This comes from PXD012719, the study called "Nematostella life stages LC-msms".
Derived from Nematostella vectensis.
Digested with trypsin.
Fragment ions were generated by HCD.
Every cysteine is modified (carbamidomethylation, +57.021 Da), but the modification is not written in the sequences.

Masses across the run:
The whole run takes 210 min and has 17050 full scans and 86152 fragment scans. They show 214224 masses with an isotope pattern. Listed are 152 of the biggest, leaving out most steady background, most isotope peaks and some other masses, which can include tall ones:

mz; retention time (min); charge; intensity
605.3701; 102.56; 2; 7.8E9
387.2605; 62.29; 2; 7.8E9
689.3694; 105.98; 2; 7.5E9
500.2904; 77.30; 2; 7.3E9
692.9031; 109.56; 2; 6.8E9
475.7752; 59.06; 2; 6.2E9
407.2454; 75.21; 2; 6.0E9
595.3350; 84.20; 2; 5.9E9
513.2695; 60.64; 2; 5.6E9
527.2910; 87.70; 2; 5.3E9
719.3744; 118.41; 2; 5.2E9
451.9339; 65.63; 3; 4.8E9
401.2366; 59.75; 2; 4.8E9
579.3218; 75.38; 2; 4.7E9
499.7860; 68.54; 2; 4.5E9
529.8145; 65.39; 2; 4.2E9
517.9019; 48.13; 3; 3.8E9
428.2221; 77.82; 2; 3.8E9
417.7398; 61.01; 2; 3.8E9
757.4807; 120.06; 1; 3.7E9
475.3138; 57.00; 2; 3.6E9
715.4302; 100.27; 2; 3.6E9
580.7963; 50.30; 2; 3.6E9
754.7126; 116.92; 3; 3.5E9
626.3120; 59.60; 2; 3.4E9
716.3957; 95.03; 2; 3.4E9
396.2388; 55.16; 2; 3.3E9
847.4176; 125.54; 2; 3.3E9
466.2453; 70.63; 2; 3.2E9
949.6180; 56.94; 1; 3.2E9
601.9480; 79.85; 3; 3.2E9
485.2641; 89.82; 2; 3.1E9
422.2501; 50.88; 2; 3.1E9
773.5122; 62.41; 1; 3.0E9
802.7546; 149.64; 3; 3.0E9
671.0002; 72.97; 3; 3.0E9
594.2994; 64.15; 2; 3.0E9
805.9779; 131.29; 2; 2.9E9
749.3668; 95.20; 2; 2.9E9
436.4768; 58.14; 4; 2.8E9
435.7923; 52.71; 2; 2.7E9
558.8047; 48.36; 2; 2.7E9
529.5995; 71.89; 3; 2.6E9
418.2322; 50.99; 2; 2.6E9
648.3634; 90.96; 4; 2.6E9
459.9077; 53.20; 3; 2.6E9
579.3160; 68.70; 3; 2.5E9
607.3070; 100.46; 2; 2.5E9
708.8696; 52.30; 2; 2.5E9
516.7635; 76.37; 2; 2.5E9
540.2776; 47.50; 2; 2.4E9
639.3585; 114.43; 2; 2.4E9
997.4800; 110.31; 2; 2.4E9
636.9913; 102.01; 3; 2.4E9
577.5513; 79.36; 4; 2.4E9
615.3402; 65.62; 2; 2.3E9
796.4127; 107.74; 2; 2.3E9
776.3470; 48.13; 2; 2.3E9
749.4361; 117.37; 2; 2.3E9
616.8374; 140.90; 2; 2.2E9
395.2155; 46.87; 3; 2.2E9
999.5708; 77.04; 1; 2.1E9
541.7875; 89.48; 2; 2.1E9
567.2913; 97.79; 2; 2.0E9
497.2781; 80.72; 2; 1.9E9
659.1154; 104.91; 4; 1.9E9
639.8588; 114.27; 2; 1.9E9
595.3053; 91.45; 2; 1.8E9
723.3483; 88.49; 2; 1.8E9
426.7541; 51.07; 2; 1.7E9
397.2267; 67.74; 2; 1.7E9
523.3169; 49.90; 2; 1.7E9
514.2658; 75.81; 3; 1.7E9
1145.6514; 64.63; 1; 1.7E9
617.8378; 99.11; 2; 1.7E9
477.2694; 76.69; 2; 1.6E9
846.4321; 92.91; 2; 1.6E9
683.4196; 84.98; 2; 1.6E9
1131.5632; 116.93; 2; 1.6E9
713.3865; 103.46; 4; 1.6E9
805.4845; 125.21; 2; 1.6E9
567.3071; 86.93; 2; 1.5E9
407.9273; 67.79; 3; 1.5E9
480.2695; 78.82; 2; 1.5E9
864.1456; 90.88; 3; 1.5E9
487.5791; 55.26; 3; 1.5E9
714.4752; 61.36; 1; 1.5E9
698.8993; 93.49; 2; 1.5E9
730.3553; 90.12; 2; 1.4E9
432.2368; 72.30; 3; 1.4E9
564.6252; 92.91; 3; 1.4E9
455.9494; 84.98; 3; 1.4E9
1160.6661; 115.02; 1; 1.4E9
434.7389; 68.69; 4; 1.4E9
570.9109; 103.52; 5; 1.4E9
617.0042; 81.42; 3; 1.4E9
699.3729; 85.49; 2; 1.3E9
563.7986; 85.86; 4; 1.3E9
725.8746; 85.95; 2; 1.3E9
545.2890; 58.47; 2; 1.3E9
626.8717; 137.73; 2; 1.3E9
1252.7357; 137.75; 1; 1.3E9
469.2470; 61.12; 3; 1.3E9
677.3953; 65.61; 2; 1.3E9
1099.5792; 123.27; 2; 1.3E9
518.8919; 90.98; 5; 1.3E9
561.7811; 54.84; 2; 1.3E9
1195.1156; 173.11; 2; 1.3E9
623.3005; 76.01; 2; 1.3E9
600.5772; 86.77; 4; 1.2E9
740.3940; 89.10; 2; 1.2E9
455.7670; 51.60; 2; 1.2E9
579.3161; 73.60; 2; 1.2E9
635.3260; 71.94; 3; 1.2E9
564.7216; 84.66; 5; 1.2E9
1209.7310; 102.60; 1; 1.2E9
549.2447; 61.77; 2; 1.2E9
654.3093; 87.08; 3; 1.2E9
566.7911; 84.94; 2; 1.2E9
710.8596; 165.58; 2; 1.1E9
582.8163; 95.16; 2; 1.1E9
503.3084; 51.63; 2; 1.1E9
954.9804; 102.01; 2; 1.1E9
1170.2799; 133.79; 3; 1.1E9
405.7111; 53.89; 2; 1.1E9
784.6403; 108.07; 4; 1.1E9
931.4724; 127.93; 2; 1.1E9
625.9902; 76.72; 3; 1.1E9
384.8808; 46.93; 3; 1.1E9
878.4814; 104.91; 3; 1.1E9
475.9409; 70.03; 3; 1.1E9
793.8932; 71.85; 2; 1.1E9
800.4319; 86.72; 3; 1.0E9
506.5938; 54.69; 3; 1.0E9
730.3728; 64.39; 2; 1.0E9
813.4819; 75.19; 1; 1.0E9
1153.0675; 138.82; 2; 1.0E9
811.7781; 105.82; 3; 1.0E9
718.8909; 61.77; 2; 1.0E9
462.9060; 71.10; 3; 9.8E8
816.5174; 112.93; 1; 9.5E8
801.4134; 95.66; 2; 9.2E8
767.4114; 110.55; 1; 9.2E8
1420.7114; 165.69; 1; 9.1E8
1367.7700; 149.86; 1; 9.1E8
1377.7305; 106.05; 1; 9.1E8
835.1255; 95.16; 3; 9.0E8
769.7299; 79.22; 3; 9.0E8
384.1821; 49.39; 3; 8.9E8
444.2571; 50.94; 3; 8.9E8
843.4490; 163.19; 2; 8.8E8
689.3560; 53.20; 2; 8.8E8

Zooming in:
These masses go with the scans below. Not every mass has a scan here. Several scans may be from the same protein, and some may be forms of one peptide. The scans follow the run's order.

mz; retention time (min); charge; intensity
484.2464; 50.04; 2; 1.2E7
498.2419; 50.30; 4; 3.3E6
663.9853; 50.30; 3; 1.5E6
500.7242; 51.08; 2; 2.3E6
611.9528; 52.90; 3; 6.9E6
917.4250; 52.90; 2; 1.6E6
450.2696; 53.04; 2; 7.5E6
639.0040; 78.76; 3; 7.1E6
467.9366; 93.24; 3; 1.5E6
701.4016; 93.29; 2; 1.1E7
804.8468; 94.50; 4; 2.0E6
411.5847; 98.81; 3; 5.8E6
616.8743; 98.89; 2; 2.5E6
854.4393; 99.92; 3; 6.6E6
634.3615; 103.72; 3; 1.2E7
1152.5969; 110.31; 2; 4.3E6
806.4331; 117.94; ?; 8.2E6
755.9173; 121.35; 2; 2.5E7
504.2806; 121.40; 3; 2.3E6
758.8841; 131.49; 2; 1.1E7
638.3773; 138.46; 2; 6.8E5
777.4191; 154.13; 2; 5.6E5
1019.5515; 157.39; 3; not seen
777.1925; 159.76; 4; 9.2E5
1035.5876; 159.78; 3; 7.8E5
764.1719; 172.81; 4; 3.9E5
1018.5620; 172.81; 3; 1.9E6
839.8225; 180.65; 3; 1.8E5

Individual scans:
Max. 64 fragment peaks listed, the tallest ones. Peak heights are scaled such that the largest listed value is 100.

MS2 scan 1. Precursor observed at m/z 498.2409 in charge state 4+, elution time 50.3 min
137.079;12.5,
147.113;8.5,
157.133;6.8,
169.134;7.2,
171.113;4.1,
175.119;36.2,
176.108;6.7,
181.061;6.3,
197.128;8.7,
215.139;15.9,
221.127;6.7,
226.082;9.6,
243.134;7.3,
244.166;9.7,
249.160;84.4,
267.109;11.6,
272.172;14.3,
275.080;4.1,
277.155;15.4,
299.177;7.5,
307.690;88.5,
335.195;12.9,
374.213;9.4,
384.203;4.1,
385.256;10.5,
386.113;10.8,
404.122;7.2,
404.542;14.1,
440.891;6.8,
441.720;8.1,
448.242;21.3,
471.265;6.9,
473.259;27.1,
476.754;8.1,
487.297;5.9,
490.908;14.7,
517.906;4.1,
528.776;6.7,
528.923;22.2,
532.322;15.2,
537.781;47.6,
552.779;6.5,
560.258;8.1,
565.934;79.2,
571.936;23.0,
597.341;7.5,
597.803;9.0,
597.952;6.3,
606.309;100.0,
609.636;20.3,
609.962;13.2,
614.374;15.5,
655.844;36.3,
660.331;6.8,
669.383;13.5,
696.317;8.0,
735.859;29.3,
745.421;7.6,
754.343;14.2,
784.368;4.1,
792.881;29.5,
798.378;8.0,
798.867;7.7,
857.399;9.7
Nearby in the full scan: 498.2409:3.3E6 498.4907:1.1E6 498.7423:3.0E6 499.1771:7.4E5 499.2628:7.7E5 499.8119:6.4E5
Explained peaks: 175.119 is y1 +R | 614.374 is y5 | 307.690 is y5++ | 473.259 is y8++ +TTE | 537.781 is y9++ +E | 606.309 is y10++ +H | 404.542 is y10+++ | 655.844 is y11++ +V | 735.859 is y12++ +C | 490.908 is y12+++ | 792.881 is y13++ +N | 528.923 is y13+++ | 857.399 is y14++ +E | 571.936 is y14+++ | 609.636 is y15+++ +L | 277.155 is b2 +YL | 597.341 is y5-NH3 | 299.177 is y5-NH3++ | 528.776 is y9-H2O++ | 784.368 is y13-NH3++ | 249.160 is a2 | 215.139 is int LE-CO | 243.134 is int LE | 267.109 is int HE | 275.080 is int NC | 386.113 is int ENC-H2O | 404.122 is int ENC
Matches:
1. YLENCVHETTEPSVRR 0.99
From: Uncharacterized protein (NEMVEDRAFT_v1g243071, A7S5U8)

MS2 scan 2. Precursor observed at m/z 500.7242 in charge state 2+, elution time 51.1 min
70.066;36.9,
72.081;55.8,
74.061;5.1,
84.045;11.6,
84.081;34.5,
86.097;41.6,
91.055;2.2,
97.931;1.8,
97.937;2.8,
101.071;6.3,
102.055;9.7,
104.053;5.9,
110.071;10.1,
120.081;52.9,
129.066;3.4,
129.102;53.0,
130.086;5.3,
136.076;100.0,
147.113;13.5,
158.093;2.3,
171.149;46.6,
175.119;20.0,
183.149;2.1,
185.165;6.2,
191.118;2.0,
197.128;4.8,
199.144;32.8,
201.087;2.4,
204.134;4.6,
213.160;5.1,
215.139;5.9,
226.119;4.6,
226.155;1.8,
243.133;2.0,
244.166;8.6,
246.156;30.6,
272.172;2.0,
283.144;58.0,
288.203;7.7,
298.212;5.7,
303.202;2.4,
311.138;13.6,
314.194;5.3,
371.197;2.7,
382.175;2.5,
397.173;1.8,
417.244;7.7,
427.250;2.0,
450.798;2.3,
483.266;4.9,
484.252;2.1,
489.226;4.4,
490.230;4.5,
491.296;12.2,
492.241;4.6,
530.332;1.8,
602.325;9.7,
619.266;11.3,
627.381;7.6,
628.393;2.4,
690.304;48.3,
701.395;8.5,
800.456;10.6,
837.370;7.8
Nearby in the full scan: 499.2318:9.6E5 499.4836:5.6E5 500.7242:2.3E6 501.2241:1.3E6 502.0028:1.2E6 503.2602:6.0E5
Explained peaks: 175.119 is y1 +R | 246.156 is y2 +A | 490.230 is y4 +ED | 619.266 is y5 +E | 690.304 is y6 +A | 837.370 is y7 +F | 311.138 is b2 +YF | 382.175 is b3 +A | 158.093 is y1-NH3 | 283.144 is a2 | 84.045 is immonium E-H2O | 102.055 is immonium E | 120.081 is immonium F | 136.076 is immonium Y
Matches:
1. YFAEEDAR 0.99
From: Uncharacterized protein (NEMVEDRAFT_v1g243071, A7S5U8)

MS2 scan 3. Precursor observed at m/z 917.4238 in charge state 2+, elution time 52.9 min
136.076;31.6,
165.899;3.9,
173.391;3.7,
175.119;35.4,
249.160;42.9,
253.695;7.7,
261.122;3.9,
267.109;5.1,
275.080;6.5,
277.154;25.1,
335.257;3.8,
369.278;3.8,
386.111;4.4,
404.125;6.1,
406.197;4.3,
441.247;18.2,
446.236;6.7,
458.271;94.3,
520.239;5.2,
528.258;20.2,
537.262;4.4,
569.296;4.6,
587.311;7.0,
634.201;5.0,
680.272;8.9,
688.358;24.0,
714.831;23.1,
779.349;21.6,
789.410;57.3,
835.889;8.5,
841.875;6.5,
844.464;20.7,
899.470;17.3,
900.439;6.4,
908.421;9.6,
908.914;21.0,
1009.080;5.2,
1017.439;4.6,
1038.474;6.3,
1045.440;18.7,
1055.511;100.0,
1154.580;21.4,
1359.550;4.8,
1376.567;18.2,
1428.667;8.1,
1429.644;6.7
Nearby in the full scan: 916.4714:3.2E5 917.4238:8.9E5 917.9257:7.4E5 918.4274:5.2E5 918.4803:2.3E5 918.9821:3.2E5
Compared with scan 1, the neutral mass is about 156.10 Da lighter. The peaks in common include scan 1's b2 and y1. Moved by the same mass, divided by the ion's charge: scan 1's y5 to 458.271 (y4 here), y10++ to 528.258 (y9++ here), y13++ to 714.831 (y12++ here).
Explained peaks: 175.119 is y1 +R | 458.271 is y4 +PSV | 587.311 is y5 +E | 688.358 is y6 +T | 789.410 is y7 +T | 1055.511 is y9 +HE | 528.258 is y9++ | 1154.580 is y10 +V | 1428.667 is y12 +NC | 714.831 is y12++ | 835.889 is y14++ +LE | 277.154 is b2 +YL | 406.197 is b3 +E | 520.239 is b4 +N | 680.272 is b5 +C | 1045.440 is b8 +VHE | 1376.567 is b11 +TTE | 441.247 is y4-NH3 | 900.439 is y8-H2O | 1038.474 is y9-NH3 | 1359.550 is b11-NH3 | 249.160 is a2 | 1017.439 is a8 | 908.421 is precursor-H2O++ | 908.914 is precursor-NH3++ | 267.109 is int HE | 275.080 is int NC | 386.111 is int ENC-H2O | 404.125 is int ENC | 136.076 is immonium Y
Matches:
1. YLENCVHETTEPSVR 0.99
From: Uncharacterized protein (NEMVEDRAFT_v1g243071, A7S5U8)

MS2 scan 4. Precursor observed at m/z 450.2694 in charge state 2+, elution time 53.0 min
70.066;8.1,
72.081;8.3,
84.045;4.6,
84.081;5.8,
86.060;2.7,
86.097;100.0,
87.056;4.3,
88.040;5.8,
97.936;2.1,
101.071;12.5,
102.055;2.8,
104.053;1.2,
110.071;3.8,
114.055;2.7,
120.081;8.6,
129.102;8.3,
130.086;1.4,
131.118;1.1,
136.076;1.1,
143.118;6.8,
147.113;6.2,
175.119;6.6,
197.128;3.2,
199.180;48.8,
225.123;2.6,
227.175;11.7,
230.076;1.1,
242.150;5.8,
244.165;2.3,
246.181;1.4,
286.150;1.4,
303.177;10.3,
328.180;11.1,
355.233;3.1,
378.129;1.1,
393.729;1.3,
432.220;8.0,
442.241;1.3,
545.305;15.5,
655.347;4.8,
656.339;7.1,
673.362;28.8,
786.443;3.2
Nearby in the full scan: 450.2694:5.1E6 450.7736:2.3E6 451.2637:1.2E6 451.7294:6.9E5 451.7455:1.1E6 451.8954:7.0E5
Explained peaks: 175.119 is y1 +R | 303.177 is y2 +Q | 432.220 is y3 +E | 545.305 is y4 +L | 673.362 is y5 +Q | 786.443 is y6 +I | 393.729 is y6++ | 227.175 is b2 +II | 355.233 is b3 +Q | 286.150 is y2-NH3 | 655.347 is y5-H2O | 656.339 is y5-NH3 | 328.180 is y5-H2O++ | 199.180 is a2 | 242.150 is int IQ | 84.045 is immonium E-H2O | 86.097 is immonium L/I | 101.071 is immonium Q | 102.055 is immonium E
Matches:
1. IIQLEQR 0.99
From: Uncharacterized protein (NEMVEDRAFT_v1g243071, A7S5U8)

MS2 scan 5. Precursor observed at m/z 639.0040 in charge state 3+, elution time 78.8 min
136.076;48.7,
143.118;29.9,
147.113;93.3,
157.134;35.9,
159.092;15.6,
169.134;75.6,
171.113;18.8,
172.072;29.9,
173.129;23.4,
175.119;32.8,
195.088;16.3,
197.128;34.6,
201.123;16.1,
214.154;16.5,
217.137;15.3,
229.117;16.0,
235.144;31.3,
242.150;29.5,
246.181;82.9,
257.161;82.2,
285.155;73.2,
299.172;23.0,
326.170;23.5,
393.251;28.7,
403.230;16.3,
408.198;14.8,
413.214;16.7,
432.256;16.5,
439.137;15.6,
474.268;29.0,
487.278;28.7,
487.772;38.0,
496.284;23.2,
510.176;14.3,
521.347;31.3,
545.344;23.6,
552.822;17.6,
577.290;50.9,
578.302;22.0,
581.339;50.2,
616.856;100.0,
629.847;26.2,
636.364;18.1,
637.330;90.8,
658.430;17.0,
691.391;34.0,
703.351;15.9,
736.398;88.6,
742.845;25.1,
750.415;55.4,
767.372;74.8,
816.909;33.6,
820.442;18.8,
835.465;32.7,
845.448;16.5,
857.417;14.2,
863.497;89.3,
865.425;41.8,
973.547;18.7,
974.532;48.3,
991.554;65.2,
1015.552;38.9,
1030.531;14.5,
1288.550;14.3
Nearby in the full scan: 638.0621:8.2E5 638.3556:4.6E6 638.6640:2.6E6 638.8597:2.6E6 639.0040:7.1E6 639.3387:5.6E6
Explained peaks: 175.119 is y1 +R | 403.230 is y3 +VE | 474.268 is y4 +A | 637.330 is y5 +Y | 736.398 is y6 +V | 835.465 is y7 +V | 172.072 is b2 +NG | 408.198 is b4 +HV | 578.302 is b6 +LG | 691.391 is b7 +I | 136.076 is immonium Y
Matches:
1. NGHVLGIGSGSTVVYAVER 0.99
From: Ribose-5-phosphate isomerase (NEMVEDRAFT_v1g247895, A7SX61)

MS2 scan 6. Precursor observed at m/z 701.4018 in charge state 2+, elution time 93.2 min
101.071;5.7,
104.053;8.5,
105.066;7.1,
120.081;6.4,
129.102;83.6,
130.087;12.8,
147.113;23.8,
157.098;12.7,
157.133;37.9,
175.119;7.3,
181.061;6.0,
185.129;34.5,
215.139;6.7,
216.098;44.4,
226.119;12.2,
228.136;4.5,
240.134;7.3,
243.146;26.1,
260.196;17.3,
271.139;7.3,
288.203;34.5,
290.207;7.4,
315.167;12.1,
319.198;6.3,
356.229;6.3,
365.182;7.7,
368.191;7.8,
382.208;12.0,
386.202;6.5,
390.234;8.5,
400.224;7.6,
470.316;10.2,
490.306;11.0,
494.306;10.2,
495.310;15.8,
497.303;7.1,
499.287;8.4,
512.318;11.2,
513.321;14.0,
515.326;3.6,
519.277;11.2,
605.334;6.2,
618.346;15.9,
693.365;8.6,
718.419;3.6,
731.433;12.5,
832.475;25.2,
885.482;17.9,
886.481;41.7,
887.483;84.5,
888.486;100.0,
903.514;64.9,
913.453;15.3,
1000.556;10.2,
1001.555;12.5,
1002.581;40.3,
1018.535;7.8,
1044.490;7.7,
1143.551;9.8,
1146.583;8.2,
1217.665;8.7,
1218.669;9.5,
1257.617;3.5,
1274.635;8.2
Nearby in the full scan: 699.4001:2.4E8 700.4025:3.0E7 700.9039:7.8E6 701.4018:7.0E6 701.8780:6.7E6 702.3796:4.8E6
Explained peaks: 147.113 is y1 +K | 319.198 is y3 +TA | 390.234 is y4 +A | 519.277 is y5 +E | 618.346 is y6 +V | 731.433 is y7 +L | 832.475 is y8 +T | 903.514 is y9 +A | 1002.581 is y10 +V | 1217.665 is y12 +SQ | 185.129 is b2 +AL | 499.287 is b5 +SQV | 129.102 is y1-H2O | 130.087 is y1-NH3 | 886.481 is y9-NH3 | 382.208 is b4-H2O | 157.133 is a2 | 315.167 is int SQV | 386.202 is int SQVA | 101.071 is immonium Q | 1218.669 is y12 isotope
Matches:
1. ALSQVATLVEATAK 0.99
From: Uncharacterized protein (NEMVEDRAFT_v1g243071, A7S5U8)

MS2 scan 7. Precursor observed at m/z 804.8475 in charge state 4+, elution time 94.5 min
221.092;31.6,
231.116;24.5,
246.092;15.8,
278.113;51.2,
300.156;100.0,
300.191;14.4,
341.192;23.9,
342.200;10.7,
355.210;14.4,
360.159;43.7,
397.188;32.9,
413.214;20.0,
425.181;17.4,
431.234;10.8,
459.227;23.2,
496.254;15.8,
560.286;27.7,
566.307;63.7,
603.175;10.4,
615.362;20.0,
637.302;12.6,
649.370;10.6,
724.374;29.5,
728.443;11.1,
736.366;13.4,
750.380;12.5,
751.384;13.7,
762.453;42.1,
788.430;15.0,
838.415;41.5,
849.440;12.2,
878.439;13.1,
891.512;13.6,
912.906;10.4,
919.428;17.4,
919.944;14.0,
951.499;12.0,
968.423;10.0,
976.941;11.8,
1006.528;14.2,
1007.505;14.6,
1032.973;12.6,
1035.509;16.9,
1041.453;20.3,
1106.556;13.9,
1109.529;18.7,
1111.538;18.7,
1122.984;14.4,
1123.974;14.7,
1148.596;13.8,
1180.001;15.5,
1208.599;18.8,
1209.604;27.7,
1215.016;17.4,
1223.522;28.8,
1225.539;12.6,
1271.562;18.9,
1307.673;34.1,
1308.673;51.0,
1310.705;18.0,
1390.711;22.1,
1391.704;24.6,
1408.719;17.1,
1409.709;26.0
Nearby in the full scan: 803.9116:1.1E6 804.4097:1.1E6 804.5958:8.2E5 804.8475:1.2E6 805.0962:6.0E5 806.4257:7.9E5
Explained peaks: 341.192 is y3 +HGK | 566.307 is y5 +PQ | 724.374 is y7 +GT | 838.415 is y8 +N | 951.499 is y9 +L | 1111.538 is y10 +C | 1271.562 is y11 +C | 976.941 is y17++ | 1041.453 is y18++ +E | 1122.984 is y19++ +Y | 1180.001 is y20++ +N | 1223.522 is y21++ +S | 221.092 is b2 +GY | 278.113 is b3 +G | 425.181 is b4 +F | 968.423 is y17-NH3++ | 1215.016 is y21-NH3++ | 397.188 is a4
Matches:
1. GYGFVNMSNYEEACHAICCLNGTPQHGK at M+2 0.95
From: RRM domain-containing protein (NEMVEDRAFT_v1g214798, A7SN30)

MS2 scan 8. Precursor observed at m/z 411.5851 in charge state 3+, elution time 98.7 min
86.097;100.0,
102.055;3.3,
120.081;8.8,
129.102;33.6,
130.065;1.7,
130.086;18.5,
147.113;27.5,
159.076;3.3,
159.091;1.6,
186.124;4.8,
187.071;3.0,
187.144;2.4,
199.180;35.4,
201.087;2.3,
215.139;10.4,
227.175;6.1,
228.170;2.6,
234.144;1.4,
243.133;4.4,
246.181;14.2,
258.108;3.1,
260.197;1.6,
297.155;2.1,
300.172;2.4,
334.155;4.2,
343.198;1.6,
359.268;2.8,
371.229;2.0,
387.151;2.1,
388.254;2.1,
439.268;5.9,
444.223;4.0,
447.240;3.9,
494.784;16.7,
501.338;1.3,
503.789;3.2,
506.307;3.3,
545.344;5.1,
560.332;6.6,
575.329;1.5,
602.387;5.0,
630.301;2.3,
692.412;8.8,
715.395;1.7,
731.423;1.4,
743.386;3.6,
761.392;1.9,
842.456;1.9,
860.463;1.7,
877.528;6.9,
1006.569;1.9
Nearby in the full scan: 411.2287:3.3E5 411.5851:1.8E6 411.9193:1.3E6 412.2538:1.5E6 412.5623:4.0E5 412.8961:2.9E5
Explained peaks: 147.113 is y1 +K | 246.181 is y2 +V | 359.268 is y3 +L | 545.344 is y4 +W | 692.412 is y5 +F | 877.528 is y7 +GK | 439.268 is y7++ | 1006.569 is y8 +E | 503.789 is y8++ | 560.332 is y9++ +L | 227.175 is b2 +LL | 129.102 is y1-H2O | 130.086 is y1-NH3 | 228.170 is y2-H2O | 494.784 is y8-H2O++ | 199.180 is a2 | 159.076 is int EG-CO | 186.124 is int GK | 187.071 is int EG | 215.139 is int LE-CO | 243.133 is int LE | 300.172 is int WL | 334.155 is int FW | 447.240 is int FWL | 575.329 is int KFWL | 86.097 is immonium L/I | 102.055 is immonium E | 120.081 is immonium F | 159.091 is immonium W
Matches:
1. LLEGKFWLVK 0.99
From: Uncharacterized protein (NEMVEDRAFT_v1g243071, A7S5U8)

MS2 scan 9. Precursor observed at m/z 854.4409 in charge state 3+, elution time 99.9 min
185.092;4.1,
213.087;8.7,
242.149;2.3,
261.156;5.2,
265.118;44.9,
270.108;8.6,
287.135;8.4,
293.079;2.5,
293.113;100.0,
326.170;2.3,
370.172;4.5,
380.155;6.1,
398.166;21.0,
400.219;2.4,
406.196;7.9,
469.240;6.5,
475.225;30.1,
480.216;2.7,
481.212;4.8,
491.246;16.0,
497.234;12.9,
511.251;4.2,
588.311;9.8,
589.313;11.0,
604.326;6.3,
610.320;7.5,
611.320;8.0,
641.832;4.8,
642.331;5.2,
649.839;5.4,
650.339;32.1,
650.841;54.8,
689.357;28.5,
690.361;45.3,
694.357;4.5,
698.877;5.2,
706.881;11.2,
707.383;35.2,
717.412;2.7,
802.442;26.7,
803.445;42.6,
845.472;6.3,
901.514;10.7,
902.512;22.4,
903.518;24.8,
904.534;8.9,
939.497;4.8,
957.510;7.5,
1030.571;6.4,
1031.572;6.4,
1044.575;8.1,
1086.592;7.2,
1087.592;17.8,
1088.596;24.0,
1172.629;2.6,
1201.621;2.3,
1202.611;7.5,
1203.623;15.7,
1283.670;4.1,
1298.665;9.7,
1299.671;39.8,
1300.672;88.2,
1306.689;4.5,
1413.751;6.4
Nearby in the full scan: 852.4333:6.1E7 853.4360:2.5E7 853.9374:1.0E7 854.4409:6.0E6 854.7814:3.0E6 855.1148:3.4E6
Explained peaks: 261.156 is y2 +NK | 491.246 is y4 +TE | 604.326 is y5 +I | 717.412 is y6 +L | 845.472 is y7 +Q | 1044.575 is y9 +AQ | 1172.629 is y10 +Q | 957.510 is b8 | 939.497 is b8-H2O
Matches:
1. EKLEVVCVPTSFQAQQLITENK 0.90
From: Ribose-5-phosphate isomerase (NEMVEDRAFT_v1g247895, A7SX61)

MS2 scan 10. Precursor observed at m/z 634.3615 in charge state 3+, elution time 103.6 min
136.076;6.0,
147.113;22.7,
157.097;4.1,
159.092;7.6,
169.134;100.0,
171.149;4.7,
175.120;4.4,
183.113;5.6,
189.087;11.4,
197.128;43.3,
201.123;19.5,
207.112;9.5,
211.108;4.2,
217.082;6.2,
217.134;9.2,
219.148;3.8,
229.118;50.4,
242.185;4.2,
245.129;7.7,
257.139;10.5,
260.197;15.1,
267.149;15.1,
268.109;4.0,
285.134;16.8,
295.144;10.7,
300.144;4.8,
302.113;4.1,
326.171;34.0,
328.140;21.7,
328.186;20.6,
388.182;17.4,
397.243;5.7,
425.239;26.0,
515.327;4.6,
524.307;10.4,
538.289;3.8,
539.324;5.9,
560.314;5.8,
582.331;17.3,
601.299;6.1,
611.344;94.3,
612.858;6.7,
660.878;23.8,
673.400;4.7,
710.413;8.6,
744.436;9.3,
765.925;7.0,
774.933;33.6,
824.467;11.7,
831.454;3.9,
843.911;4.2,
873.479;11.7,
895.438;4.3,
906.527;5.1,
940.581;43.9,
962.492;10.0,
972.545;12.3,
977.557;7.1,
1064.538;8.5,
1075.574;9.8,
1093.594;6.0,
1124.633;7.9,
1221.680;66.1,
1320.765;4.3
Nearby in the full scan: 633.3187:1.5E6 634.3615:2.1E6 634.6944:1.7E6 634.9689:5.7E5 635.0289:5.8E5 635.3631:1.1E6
Explained peaks: 147.113 is y1 +K | 260.197 is y2 +L | 906.527 is y7 | 977.557 is y8 +A | 1124.633 is y9 +F | 1221.680 is y10 +P | 611.344 is y10++ | 660.878 is y11++ +V | 710.413 is y12++ +V | 774.933 is y13++ +E | 824.467 is y14++ +V | 582.331 is y15+++ +P | 157.097 is b2 +GV | 242.185 is y2-H2O | 765.925 is y13-H2O++ | 326.171 is int PVE | 328.186 is int VEV | 425.239 is int VPVE | 524.307 is int PVEVV | 136.076 is immonium Y
Matches:
1. GVPVEVVPFAYRPVMLK 0.99
From: Ribose-5-phosphate isomerase (NEMVEDRAFT_v1g247895, A7SX61)

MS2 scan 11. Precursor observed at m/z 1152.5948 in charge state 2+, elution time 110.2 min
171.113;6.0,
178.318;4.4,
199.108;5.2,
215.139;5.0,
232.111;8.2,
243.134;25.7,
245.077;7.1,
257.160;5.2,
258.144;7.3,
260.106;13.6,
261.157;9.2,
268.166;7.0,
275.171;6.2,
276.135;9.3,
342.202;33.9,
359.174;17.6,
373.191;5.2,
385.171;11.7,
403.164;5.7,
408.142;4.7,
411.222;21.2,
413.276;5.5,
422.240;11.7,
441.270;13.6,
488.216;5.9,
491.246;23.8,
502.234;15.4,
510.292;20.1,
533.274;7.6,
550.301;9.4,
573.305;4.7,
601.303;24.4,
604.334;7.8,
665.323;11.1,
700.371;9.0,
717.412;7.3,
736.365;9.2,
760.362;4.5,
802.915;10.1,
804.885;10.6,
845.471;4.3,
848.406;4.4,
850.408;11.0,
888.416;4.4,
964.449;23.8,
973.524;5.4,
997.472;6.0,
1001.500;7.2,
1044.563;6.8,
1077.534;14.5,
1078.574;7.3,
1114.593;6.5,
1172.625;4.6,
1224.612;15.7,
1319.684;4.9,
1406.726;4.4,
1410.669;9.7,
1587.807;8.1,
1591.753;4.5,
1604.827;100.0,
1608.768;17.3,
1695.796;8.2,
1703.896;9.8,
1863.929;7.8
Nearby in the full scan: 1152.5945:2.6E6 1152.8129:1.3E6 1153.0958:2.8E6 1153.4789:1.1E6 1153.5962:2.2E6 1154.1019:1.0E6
Relative to scan 9, the neutral mass is about 257.13 Da lighter. The peaks in common include that scan's y2, y4, y5, y6, y7, y9 and y10. Shifted by that mass: that scan's b8 to 700.371 (b6 here).
Explained peaks: 261.157 is y2 +NK | 491.246 is y4 +TE | 604.334 is y5 +I | 717.412 is y6 +L | 845.471 is y7 +Q | 973.524 is y8 +Q | 1044.563 is y9 +A | 1172.625 is y10 +Q | 1319.684 is y11 +F | 1406.726 is y12 +S | 1604.827 is y14 +PT | 802.915 is y14++ | 1703.896 is y15 +V | 1863.929 is y16 +C | 243.134 is b2 +LE | 342.202 is b3 +V | 441.270 is b4 +V | 601.303 is b5 +C | 700.371 is b6 +V | 215.139 is a2 | 413.276 is a4 | 573.305 is a5 | 171.113 is int PT-CO | 199.108 is int PT | 232.111 is int VC-CO | 260.106 is int VC | 276.135 is int FQ | 359.174 is int VVC | 488.216 is int EVVC
Matches:
1. LEVVCVPTSFQAQQLITENK 0.99
From: Ribose-5-phosphate isomerase (NEMVEDRAFT_v1g247895, A7SX61)

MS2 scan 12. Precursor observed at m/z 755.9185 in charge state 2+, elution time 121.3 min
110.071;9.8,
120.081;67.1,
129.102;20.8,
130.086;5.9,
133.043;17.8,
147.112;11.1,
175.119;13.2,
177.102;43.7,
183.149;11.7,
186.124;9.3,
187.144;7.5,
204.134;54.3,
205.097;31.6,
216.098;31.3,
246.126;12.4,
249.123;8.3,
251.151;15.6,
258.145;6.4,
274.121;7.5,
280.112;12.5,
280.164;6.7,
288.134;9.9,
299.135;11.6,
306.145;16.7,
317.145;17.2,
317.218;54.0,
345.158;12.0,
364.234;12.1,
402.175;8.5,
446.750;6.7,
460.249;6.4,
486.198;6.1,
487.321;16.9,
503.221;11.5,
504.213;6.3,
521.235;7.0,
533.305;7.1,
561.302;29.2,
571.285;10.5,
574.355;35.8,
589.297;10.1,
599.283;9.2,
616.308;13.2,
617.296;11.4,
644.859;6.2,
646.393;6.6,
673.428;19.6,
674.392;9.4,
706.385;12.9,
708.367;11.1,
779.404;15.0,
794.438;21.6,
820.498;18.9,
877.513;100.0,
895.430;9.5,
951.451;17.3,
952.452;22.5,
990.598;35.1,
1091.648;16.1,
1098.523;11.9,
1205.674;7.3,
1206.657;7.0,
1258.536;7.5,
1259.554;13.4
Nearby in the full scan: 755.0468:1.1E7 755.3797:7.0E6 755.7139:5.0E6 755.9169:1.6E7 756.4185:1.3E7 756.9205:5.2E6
Explained peaks: 147.112 is y1 +K | 204.134 is y2 +G | 317.218 is y3 +I | 487.321 is y5 +GI | 574.355 is y6 +S | 673.428 is y7 +V | 820.498 is y8 +F | 877.513 is y9 +G | 990.598 is y10 +L | 1091.648 is y11 +T | 205.097 is b2 +GF | 306.145 is b3 +T | 521.235 is b5 +NT | 129.102 is y1-H2O | 130.086 is y1-NH3 | 186.124 is y2-H2O | 644.859 is y13-H2O++ | 288.134 is b3-H2O | 402.175 is b4-H2O | 503.221 is b5-H2O | 504.213 is b5-NH3 | 616.308 is b6-H2O | 617.296 is b6-NH3 | 177.102 is a2 | 216.098 is int TN | 249.123 is int FT | 258.145 is int SGI | 299.135 is int TNT-H2O | 317.145 is int TNT | 120.081 is immonium F
Matches:
1. GFTNTLGFVSGIIGK 0.99
From: Uncharacterized protein (NEMVEDRAFT_v1g243071, A7S5U8)
Looks chimeric with: LHLTTIDPICFGDAFTGVER, charge 3, m/z 754.71; its peaks: 175.119 is y1 | 251.151 is b2 | 364.234 is b3 | 460.249 is y4 | 561.302 is y5 | 708.367 is y6 | 779.404 is y7 | 794.438 is b7 | 951.451 is y9 | 1098.523 is y10

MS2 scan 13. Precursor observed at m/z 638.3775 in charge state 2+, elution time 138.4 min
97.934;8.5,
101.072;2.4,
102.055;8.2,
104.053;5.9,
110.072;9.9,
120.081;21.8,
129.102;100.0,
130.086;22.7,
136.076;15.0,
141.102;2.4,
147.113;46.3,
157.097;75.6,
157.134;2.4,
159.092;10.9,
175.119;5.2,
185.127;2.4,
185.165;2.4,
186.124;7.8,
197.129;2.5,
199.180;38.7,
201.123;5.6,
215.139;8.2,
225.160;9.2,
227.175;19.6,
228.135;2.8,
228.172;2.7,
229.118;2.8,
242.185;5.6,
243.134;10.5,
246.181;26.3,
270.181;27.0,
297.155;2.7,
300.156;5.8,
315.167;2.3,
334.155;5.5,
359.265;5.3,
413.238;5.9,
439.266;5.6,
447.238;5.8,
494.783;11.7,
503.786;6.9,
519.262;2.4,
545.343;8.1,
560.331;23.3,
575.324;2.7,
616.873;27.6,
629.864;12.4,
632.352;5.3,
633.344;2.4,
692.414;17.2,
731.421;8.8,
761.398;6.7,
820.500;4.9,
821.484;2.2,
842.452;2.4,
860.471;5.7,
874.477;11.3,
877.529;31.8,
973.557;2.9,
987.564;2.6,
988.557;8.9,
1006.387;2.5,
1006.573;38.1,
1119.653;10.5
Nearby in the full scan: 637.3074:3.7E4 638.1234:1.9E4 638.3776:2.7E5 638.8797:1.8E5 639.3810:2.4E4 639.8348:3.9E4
Against scan 8, the neutral mass is about 43.01 Da heavier. Recurring here: that scan's y3, y4, y5, y7, y7++, y8, y8++ and y9++. Moved by the same mass: that scan's b2 to 270.181.
Explained peaks: 147.113 is y1 +K | 246.181 is y2 +V | 359.265 is y3 +L | 545.343 is y4 +W | 692.414 is y5 +F | 820.500 is y6 +K | 877.529 is y7 +G | 439.266 is y7++ | 1006.573 is y8 +E | 503.786 is y8++ | 1119.653 is y9 +L | 560.331 is y9++ | 157.097 is b1 +[Carbamyl]-L | 270.181 is b2 +L | 130.086 is y1-NH3 | 228.172 is y2-H2O | 988.557 is y8-H2O | 494.783 is y8-H2O++ | 129.102 is a1 | 242.185 is a2 | 629.864 is precursor-NH3++ | 186.124 is int GK | 215.139 is int LE-CO | 243.134 is int LE | 297.155 is int EGK-H2O | 300.156 is int LEG | 315.167 is int EGK | 334.155 is int FW | 447.238 is int FWL | 102.055 is immonium E | 120.081 is immonium F | 159.092 is immonium W
Matches:
1. [Carbamyl]-LLEGKFWLVK 0.90
From: Uncharacterized protein (NEMVEDRAFT_v1g243071, A7S5U8)

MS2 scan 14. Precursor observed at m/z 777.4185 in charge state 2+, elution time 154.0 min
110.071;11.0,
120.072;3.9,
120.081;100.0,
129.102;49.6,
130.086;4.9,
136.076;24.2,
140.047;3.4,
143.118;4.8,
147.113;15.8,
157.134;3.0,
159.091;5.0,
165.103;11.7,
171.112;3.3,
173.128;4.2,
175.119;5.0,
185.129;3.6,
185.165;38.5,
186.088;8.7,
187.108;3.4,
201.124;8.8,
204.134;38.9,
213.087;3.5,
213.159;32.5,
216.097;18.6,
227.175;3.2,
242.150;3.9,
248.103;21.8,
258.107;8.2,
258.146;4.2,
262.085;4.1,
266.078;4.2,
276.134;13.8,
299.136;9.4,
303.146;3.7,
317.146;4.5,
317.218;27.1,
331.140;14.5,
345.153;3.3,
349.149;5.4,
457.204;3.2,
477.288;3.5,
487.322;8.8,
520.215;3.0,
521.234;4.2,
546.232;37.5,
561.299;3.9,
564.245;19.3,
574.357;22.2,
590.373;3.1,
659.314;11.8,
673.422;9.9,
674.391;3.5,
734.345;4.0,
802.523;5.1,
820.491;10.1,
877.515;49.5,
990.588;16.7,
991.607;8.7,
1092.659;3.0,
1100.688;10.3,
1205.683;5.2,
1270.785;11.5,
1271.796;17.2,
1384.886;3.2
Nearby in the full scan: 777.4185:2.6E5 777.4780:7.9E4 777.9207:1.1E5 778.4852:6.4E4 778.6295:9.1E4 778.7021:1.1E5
Against scan 12, this peptide measures about 43.00 Da heavier. Recurring here: scan 12's y2, y3, y5, y6, y7, y8, y9 and y10. Shifted by that mass: scan 12's b2 to 248.103, b3 to 349.149, b5 to 564.245.
Explained peaks: 147.113 is y1 +K | 204.134 is y2 +G | 317.218 is y3 +I | 487.322 is y5 +GI | 574.357 is y6 +S | 673.422 is y7 +V | 820.491 is y8 +F | 877.515 is y9 +G | 990.588 is y10 +L | 1205.683 is y12 +NT | 248.103 is b2 +[Carbamyl]-GF | 349.149 is b3 +T | 564.245 is b5 +NT | 734.345 is b7 +LG | 129.102 is y1-H2O | 130.086 is y1-NH3 | 187.108 is y2-NH3 | 331.140 is b3-H2O | 546.232 is b5-H2O | 659.314 is b6-H2O | 143.118 is int LG-CO | 171.112 is int LG | 216.097 is int TN | 227.175 is int II | 258.146 is int SGI | 299.136 is int TNT-H2O | 317.146 is int TNT | 120.081 is immonium F
Matches:
1. [Carbamyl]-GFTNTLGFVSGIIGK 0.90
From: Uncharacterized protein (NEMVEDRAFT_v1g243071, A7S5U8)

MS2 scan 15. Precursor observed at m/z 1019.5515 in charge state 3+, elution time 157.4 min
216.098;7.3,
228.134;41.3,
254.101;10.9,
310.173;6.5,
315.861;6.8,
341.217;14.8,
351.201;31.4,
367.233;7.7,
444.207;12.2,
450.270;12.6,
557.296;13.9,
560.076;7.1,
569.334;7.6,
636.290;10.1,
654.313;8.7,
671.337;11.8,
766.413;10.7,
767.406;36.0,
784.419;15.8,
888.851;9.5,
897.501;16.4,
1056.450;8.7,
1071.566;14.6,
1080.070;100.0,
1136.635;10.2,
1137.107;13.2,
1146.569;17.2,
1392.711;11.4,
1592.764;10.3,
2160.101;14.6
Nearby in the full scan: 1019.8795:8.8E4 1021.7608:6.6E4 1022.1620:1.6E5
Explained peaks: 351.201 is y3 +FGK | 450.270 is y4 +V | 1146.569 is y10 | 1392.711 is y12 +FV | 1080.070 is y20++ | 228.134 is b2 +LN | 444.207 is b4 +TD | 557.296 is b5 +L | 671.337 is b6 +N | 784.419 is b7 +L | 897.501 is b8 +I | 1071.566 is y20-NH3++ | 654.313 is b6-NH3 | 766.413 is b7-H2O | 216.098 is int NT | 341.217 is int LNL | 367.233 is int IPGV
Matches:
1. LNTDLNLIPGVLETGLFVNMTNHVVFGK at M+1 0.90
From: Ribose-5-phosphate isomerase (NEMVEDRAFT_v1g247895, A7SX61)

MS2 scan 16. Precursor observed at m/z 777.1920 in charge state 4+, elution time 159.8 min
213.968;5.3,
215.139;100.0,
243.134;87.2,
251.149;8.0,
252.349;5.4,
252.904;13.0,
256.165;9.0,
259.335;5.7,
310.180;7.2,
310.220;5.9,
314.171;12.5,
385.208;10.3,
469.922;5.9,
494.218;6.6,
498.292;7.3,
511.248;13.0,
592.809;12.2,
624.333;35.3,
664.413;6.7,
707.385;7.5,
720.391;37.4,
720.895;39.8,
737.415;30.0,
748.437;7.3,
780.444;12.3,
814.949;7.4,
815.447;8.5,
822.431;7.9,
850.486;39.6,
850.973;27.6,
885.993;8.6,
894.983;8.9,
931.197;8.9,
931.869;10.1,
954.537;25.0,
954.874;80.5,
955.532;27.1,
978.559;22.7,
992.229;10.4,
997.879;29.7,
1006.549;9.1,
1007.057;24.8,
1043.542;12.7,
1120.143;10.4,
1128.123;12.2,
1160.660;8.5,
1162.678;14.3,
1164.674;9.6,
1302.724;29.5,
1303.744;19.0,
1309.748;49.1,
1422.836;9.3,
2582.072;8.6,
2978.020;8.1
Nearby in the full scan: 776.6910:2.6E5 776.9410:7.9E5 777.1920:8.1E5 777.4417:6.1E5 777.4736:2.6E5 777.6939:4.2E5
Explained peaks: 310.180 is y2 +YK | 511.248 is y4 +NS | 624.333 is y5 +I | 737.415 is y6 +L | 978.559 is y8 +QL | 1162.678 is y10 +AL | 1309.748 is y11 +F | 1422.836 is y12 +L | 780.444 is y13++ +H | 1303.744 is y22++ | 954.537 is y25+++ +AAL | 243.134 is b2 +LE | 314.171 is b3 +A | 385.208 is b4 +A | 498.292 is b5 +L | 1007.057 is b18++ | 494.218 is y4-NH3 | 720.391 is y6-NH3 | 707.385 is b13-H2O++ | 215.139 is a2 | 251.149 is int LH | 256.165 is int AAL | 954.874 is y25+++ isotope
Matches:
1. LEAALIPFRDFASLHLFALQLLINSYK at M+2 0.99
From: Uncharacterized protein (NEMVEDRAFT_v1g243071, A7S5U8)

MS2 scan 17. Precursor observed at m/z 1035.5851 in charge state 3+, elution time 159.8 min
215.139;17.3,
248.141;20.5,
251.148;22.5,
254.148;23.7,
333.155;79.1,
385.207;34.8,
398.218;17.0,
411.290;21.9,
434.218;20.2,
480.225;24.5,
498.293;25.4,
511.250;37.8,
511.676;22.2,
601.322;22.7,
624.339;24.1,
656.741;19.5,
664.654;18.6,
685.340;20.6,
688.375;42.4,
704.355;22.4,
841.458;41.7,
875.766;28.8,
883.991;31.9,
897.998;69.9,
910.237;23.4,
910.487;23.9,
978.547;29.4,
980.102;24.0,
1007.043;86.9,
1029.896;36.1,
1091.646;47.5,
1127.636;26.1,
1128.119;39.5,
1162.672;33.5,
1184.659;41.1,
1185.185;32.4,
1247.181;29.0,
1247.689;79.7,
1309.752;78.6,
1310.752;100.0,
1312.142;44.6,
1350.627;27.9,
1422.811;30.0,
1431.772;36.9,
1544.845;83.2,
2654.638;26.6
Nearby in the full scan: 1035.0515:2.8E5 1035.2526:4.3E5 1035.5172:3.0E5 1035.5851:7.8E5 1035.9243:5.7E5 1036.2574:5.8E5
Explained peaks: 511.250 is y4 | 624.339 is y5 +I | 978.547 is y8 +QLL | 1091.646 is y9 +L | 1162.672 is y10 +A | 1309.752 is y11 +F | 1422.811 is y12 +L | 1247.181 is y21++ | 385.207 is b4 | 498.293 is b5 +L | 1431.772 is b13 | 1544.845 is b14 +L | 841.458 is b15++ +H | 897.998 is b16++ +L | 1007.043 is b18++ +FA | 1127.636 is b20++ +LQ | 215.139 is a2 | 251.148 is int LH | 398.218 is int HLF | 1247.689 is y21++ isotope | 1310.752 is y11 isotope
Matches:
1. LEAALIPFRDFASLHLFALQLLINSYK at M+1 0.99
From: Uncharacterized protein (NEMVEDRAFT_v1g243071, A7S5U8)

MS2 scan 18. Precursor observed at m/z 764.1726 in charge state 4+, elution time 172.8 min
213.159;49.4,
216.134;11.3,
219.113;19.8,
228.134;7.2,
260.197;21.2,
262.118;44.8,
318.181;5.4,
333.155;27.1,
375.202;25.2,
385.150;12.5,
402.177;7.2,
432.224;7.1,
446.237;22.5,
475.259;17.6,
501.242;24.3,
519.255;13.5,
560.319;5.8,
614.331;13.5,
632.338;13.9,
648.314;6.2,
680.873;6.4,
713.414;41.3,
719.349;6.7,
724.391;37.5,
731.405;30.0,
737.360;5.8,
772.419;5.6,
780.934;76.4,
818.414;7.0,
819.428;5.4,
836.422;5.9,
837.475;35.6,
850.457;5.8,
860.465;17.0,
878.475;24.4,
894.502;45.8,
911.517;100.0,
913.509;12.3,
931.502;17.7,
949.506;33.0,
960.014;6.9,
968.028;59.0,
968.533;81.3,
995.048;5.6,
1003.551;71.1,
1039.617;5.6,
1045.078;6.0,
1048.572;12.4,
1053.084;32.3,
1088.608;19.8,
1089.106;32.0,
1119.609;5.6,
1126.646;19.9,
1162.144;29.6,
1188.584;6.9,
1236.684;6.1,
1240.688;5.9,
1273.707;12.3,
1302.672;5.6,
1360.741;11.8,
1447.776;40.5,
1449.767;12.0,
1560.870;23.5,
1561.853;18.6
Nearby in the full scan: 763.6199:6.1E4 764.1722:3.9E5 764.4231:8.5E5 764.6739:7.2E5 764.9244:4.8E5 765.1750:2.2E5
Explained peaks: 260.197 is y2 +LK | 713.414 is y6 | 911.517 is y8 +PT | 1039.617 is y9 +K | 1126.646 is y10 +S | 1273.707 is y11 +F | 1360.741 is y12 +S | 680.873 is y12++ | 1447.776 is y13 +S | 724.391 is y13++ | 1560.870 is y14 +I | 780.934 is y14++ | 837.475 is y15++ +I | 894.502 is y16++ +N | 968.028 is y17++ +F | 1003.551 is y18++ +A | 1053.084 is y19++ +V | 1088.608 is y20++ +A | 1162.144 is y21++ +F | 213.159 is b2 +VL | 632.338 is b7 | 731.405 is b8 +V | 878.475 is b9 +F | 949.506 is b10 +A | 1048.572 is b11 +V | 1119.609 is b12 +A | 772.419 is y14-NH3++ | 995.048 is y18-NH3++ | 614.331 is b7-H2O | 860.465 is b9-H2O | 931.502 is b10-H2O | 216.134 is int SK | 219.113 is int FA | 228.134 is int NI | 262.118 is int FN | 318.181 is int VFA | 333.155 is int AFN | 375.202 is int FNI | 432.224 is int VAFN | 446.237 is int AFNI | 968.533 is y17++ isotope | 1089.106 is y20++ isotope
Matches:
1. VLSAGFGVFAVAFNIISSFSKPTPNEILK 0.99
From: Uncharacterized protein (NEMVEDRAFT_v1g243071, A7S5U8)

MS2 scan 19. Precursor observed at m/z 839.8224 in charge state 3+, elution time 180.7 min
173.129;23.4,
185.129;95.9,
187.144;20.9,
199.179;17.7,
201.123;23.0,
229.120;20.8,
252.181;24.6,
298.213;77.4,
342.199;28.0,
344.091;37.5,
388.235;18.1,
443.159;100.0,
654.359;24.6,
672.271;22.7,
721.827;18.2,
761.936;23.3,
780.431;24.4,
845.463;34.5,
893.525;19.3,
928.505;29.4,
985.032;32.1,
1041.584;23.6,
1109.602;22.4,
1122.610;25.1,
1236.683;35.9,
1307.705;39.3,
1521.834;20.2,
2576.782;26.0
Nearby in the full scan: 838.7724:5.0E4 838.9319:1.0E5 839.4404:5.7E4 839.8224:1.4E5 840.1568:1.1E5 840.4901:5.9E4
Explained peaks: -
Matches: not identified

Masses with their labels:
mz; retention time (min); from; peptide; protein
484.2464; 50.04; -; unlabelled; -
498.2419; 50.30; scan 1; YLENCVHETTEPSVRR; Uncharacterized protein (A7S5U8)
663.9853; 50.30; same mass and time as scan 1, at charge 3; YLENCVHETTEPSVRR; Uncharacterized protein (A7S5U8)
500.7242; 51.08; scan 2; YFAEEDAR; Uncharacterized protein (A7S5U8)
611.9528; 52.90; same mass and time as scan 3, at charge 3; YLENCVHETTEPSVR; Uncharacterized protein (A7S5U8)
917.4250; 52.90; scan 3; YLENCVHETTEPSVR; Uncharacterized protein (A7S5U8)
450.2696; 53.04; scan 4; IIQLEQR; Uncharacterized protein (A7S5U8)
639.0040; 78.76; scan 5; NGHVLGIGSGSTVVYAVER; Ribose-5-phosphate isomerase (A7SX61)
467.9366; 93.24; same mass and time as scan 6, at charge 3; ALSQVATLVEATAK; Uncharacterized protein (A7S5U8)
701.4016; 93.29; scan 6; ALSQVATLVEATAK; Uncharacterized protein (A7S5U8)
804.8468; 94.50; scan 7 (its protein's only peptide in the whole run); GYGFVNMSNYEEACHAICCLNGTPQHGK at M+2; RRM domain-containing protein (A7SN30) (rests on one peptide)
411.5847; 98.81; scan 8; LLEGKFWLVK; Uncharacterized protein (A7S5U8)
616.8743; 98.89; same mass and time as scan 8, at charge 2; LLEGKFWLVK; Uncharacterized protein (A7S5U8)
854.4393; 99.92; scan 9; EKLEVVCVPTSFQAQQLITENK; Ribose-5-phosphate isomerase (A7SX61)
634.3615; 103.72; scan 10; GVPVEVVPFAYRPVMLK; Ribose-5-phosphate isomerase (A7SX61)
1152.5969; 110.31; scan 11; LEVVCVPTSFQAQQLITENK; Ribose-5-phosphate isomerase (A7SX61)
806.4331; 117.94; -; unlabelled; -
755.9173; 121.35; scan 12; GFTNTLGFVSGIIGK; Uncharacterized protein (A7S5U8)
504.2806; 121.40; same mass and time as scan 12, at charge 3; GFTNTLGFVSGIIGK; Uncharacterized protein (A7S5U8)
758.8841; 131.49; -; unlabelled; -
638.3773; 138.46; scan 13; [Carbamyl]-LLEGKFWLVK; Uncharacterized protein (A7S5U8)
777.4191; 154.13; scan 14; [Carbamyl]-GFTNTLGFVSGIIGK; Uncharacterized protein (A7S5U8)
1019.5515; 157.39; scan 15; LNTDLNLIPGVLETGLFVNMTNHVVFGK at M+1; Ribose-5-phosphate isomerase (A7SX61)
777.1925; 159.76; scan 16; LEAALIPFRDFASLHLFALQLLINSYK at M+2; Uncharacterized protein (A7S5U8)
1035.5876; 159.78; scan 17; LEAALIPFRDFASLHLFALQLLINSYK at M+1; Uncharacterized protein (A7S5U8)
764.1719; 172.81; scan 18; VLSAGFGVFAVAFNIISSFSKPTPNEILK; Uncharacterized protein (A7S5U8)
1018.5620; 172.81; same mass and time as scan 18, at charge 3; VLSAGFGVFAVAFNIISSFSKPTPNEILK; Uncharacterized protein (A7S5U8)
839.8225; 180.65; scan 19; unlabelled; -

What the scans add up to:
- Scans 1, 2, 3, 4, 6, 8, 12, 13, 14, 16, 17 and 18: 9 peptides of Uncharacterized protein (NEMVEDRAFT_v1g243071, A7S5U8). These scans cover residues 81-95, 102-115, 119-147, 175-181, 193-208, 246-272, 336-345 and 403-410 of its 601 residues.
- Scans 5, 9, 10, 11 and 15: 5 peptides of Ribose-5-phosphate isomerase (NEMVEDRAFT_v1g247895, A7SX61). These scans cover residues 19-37, 45-66, 135-151 and 193-220 of its 231 residues.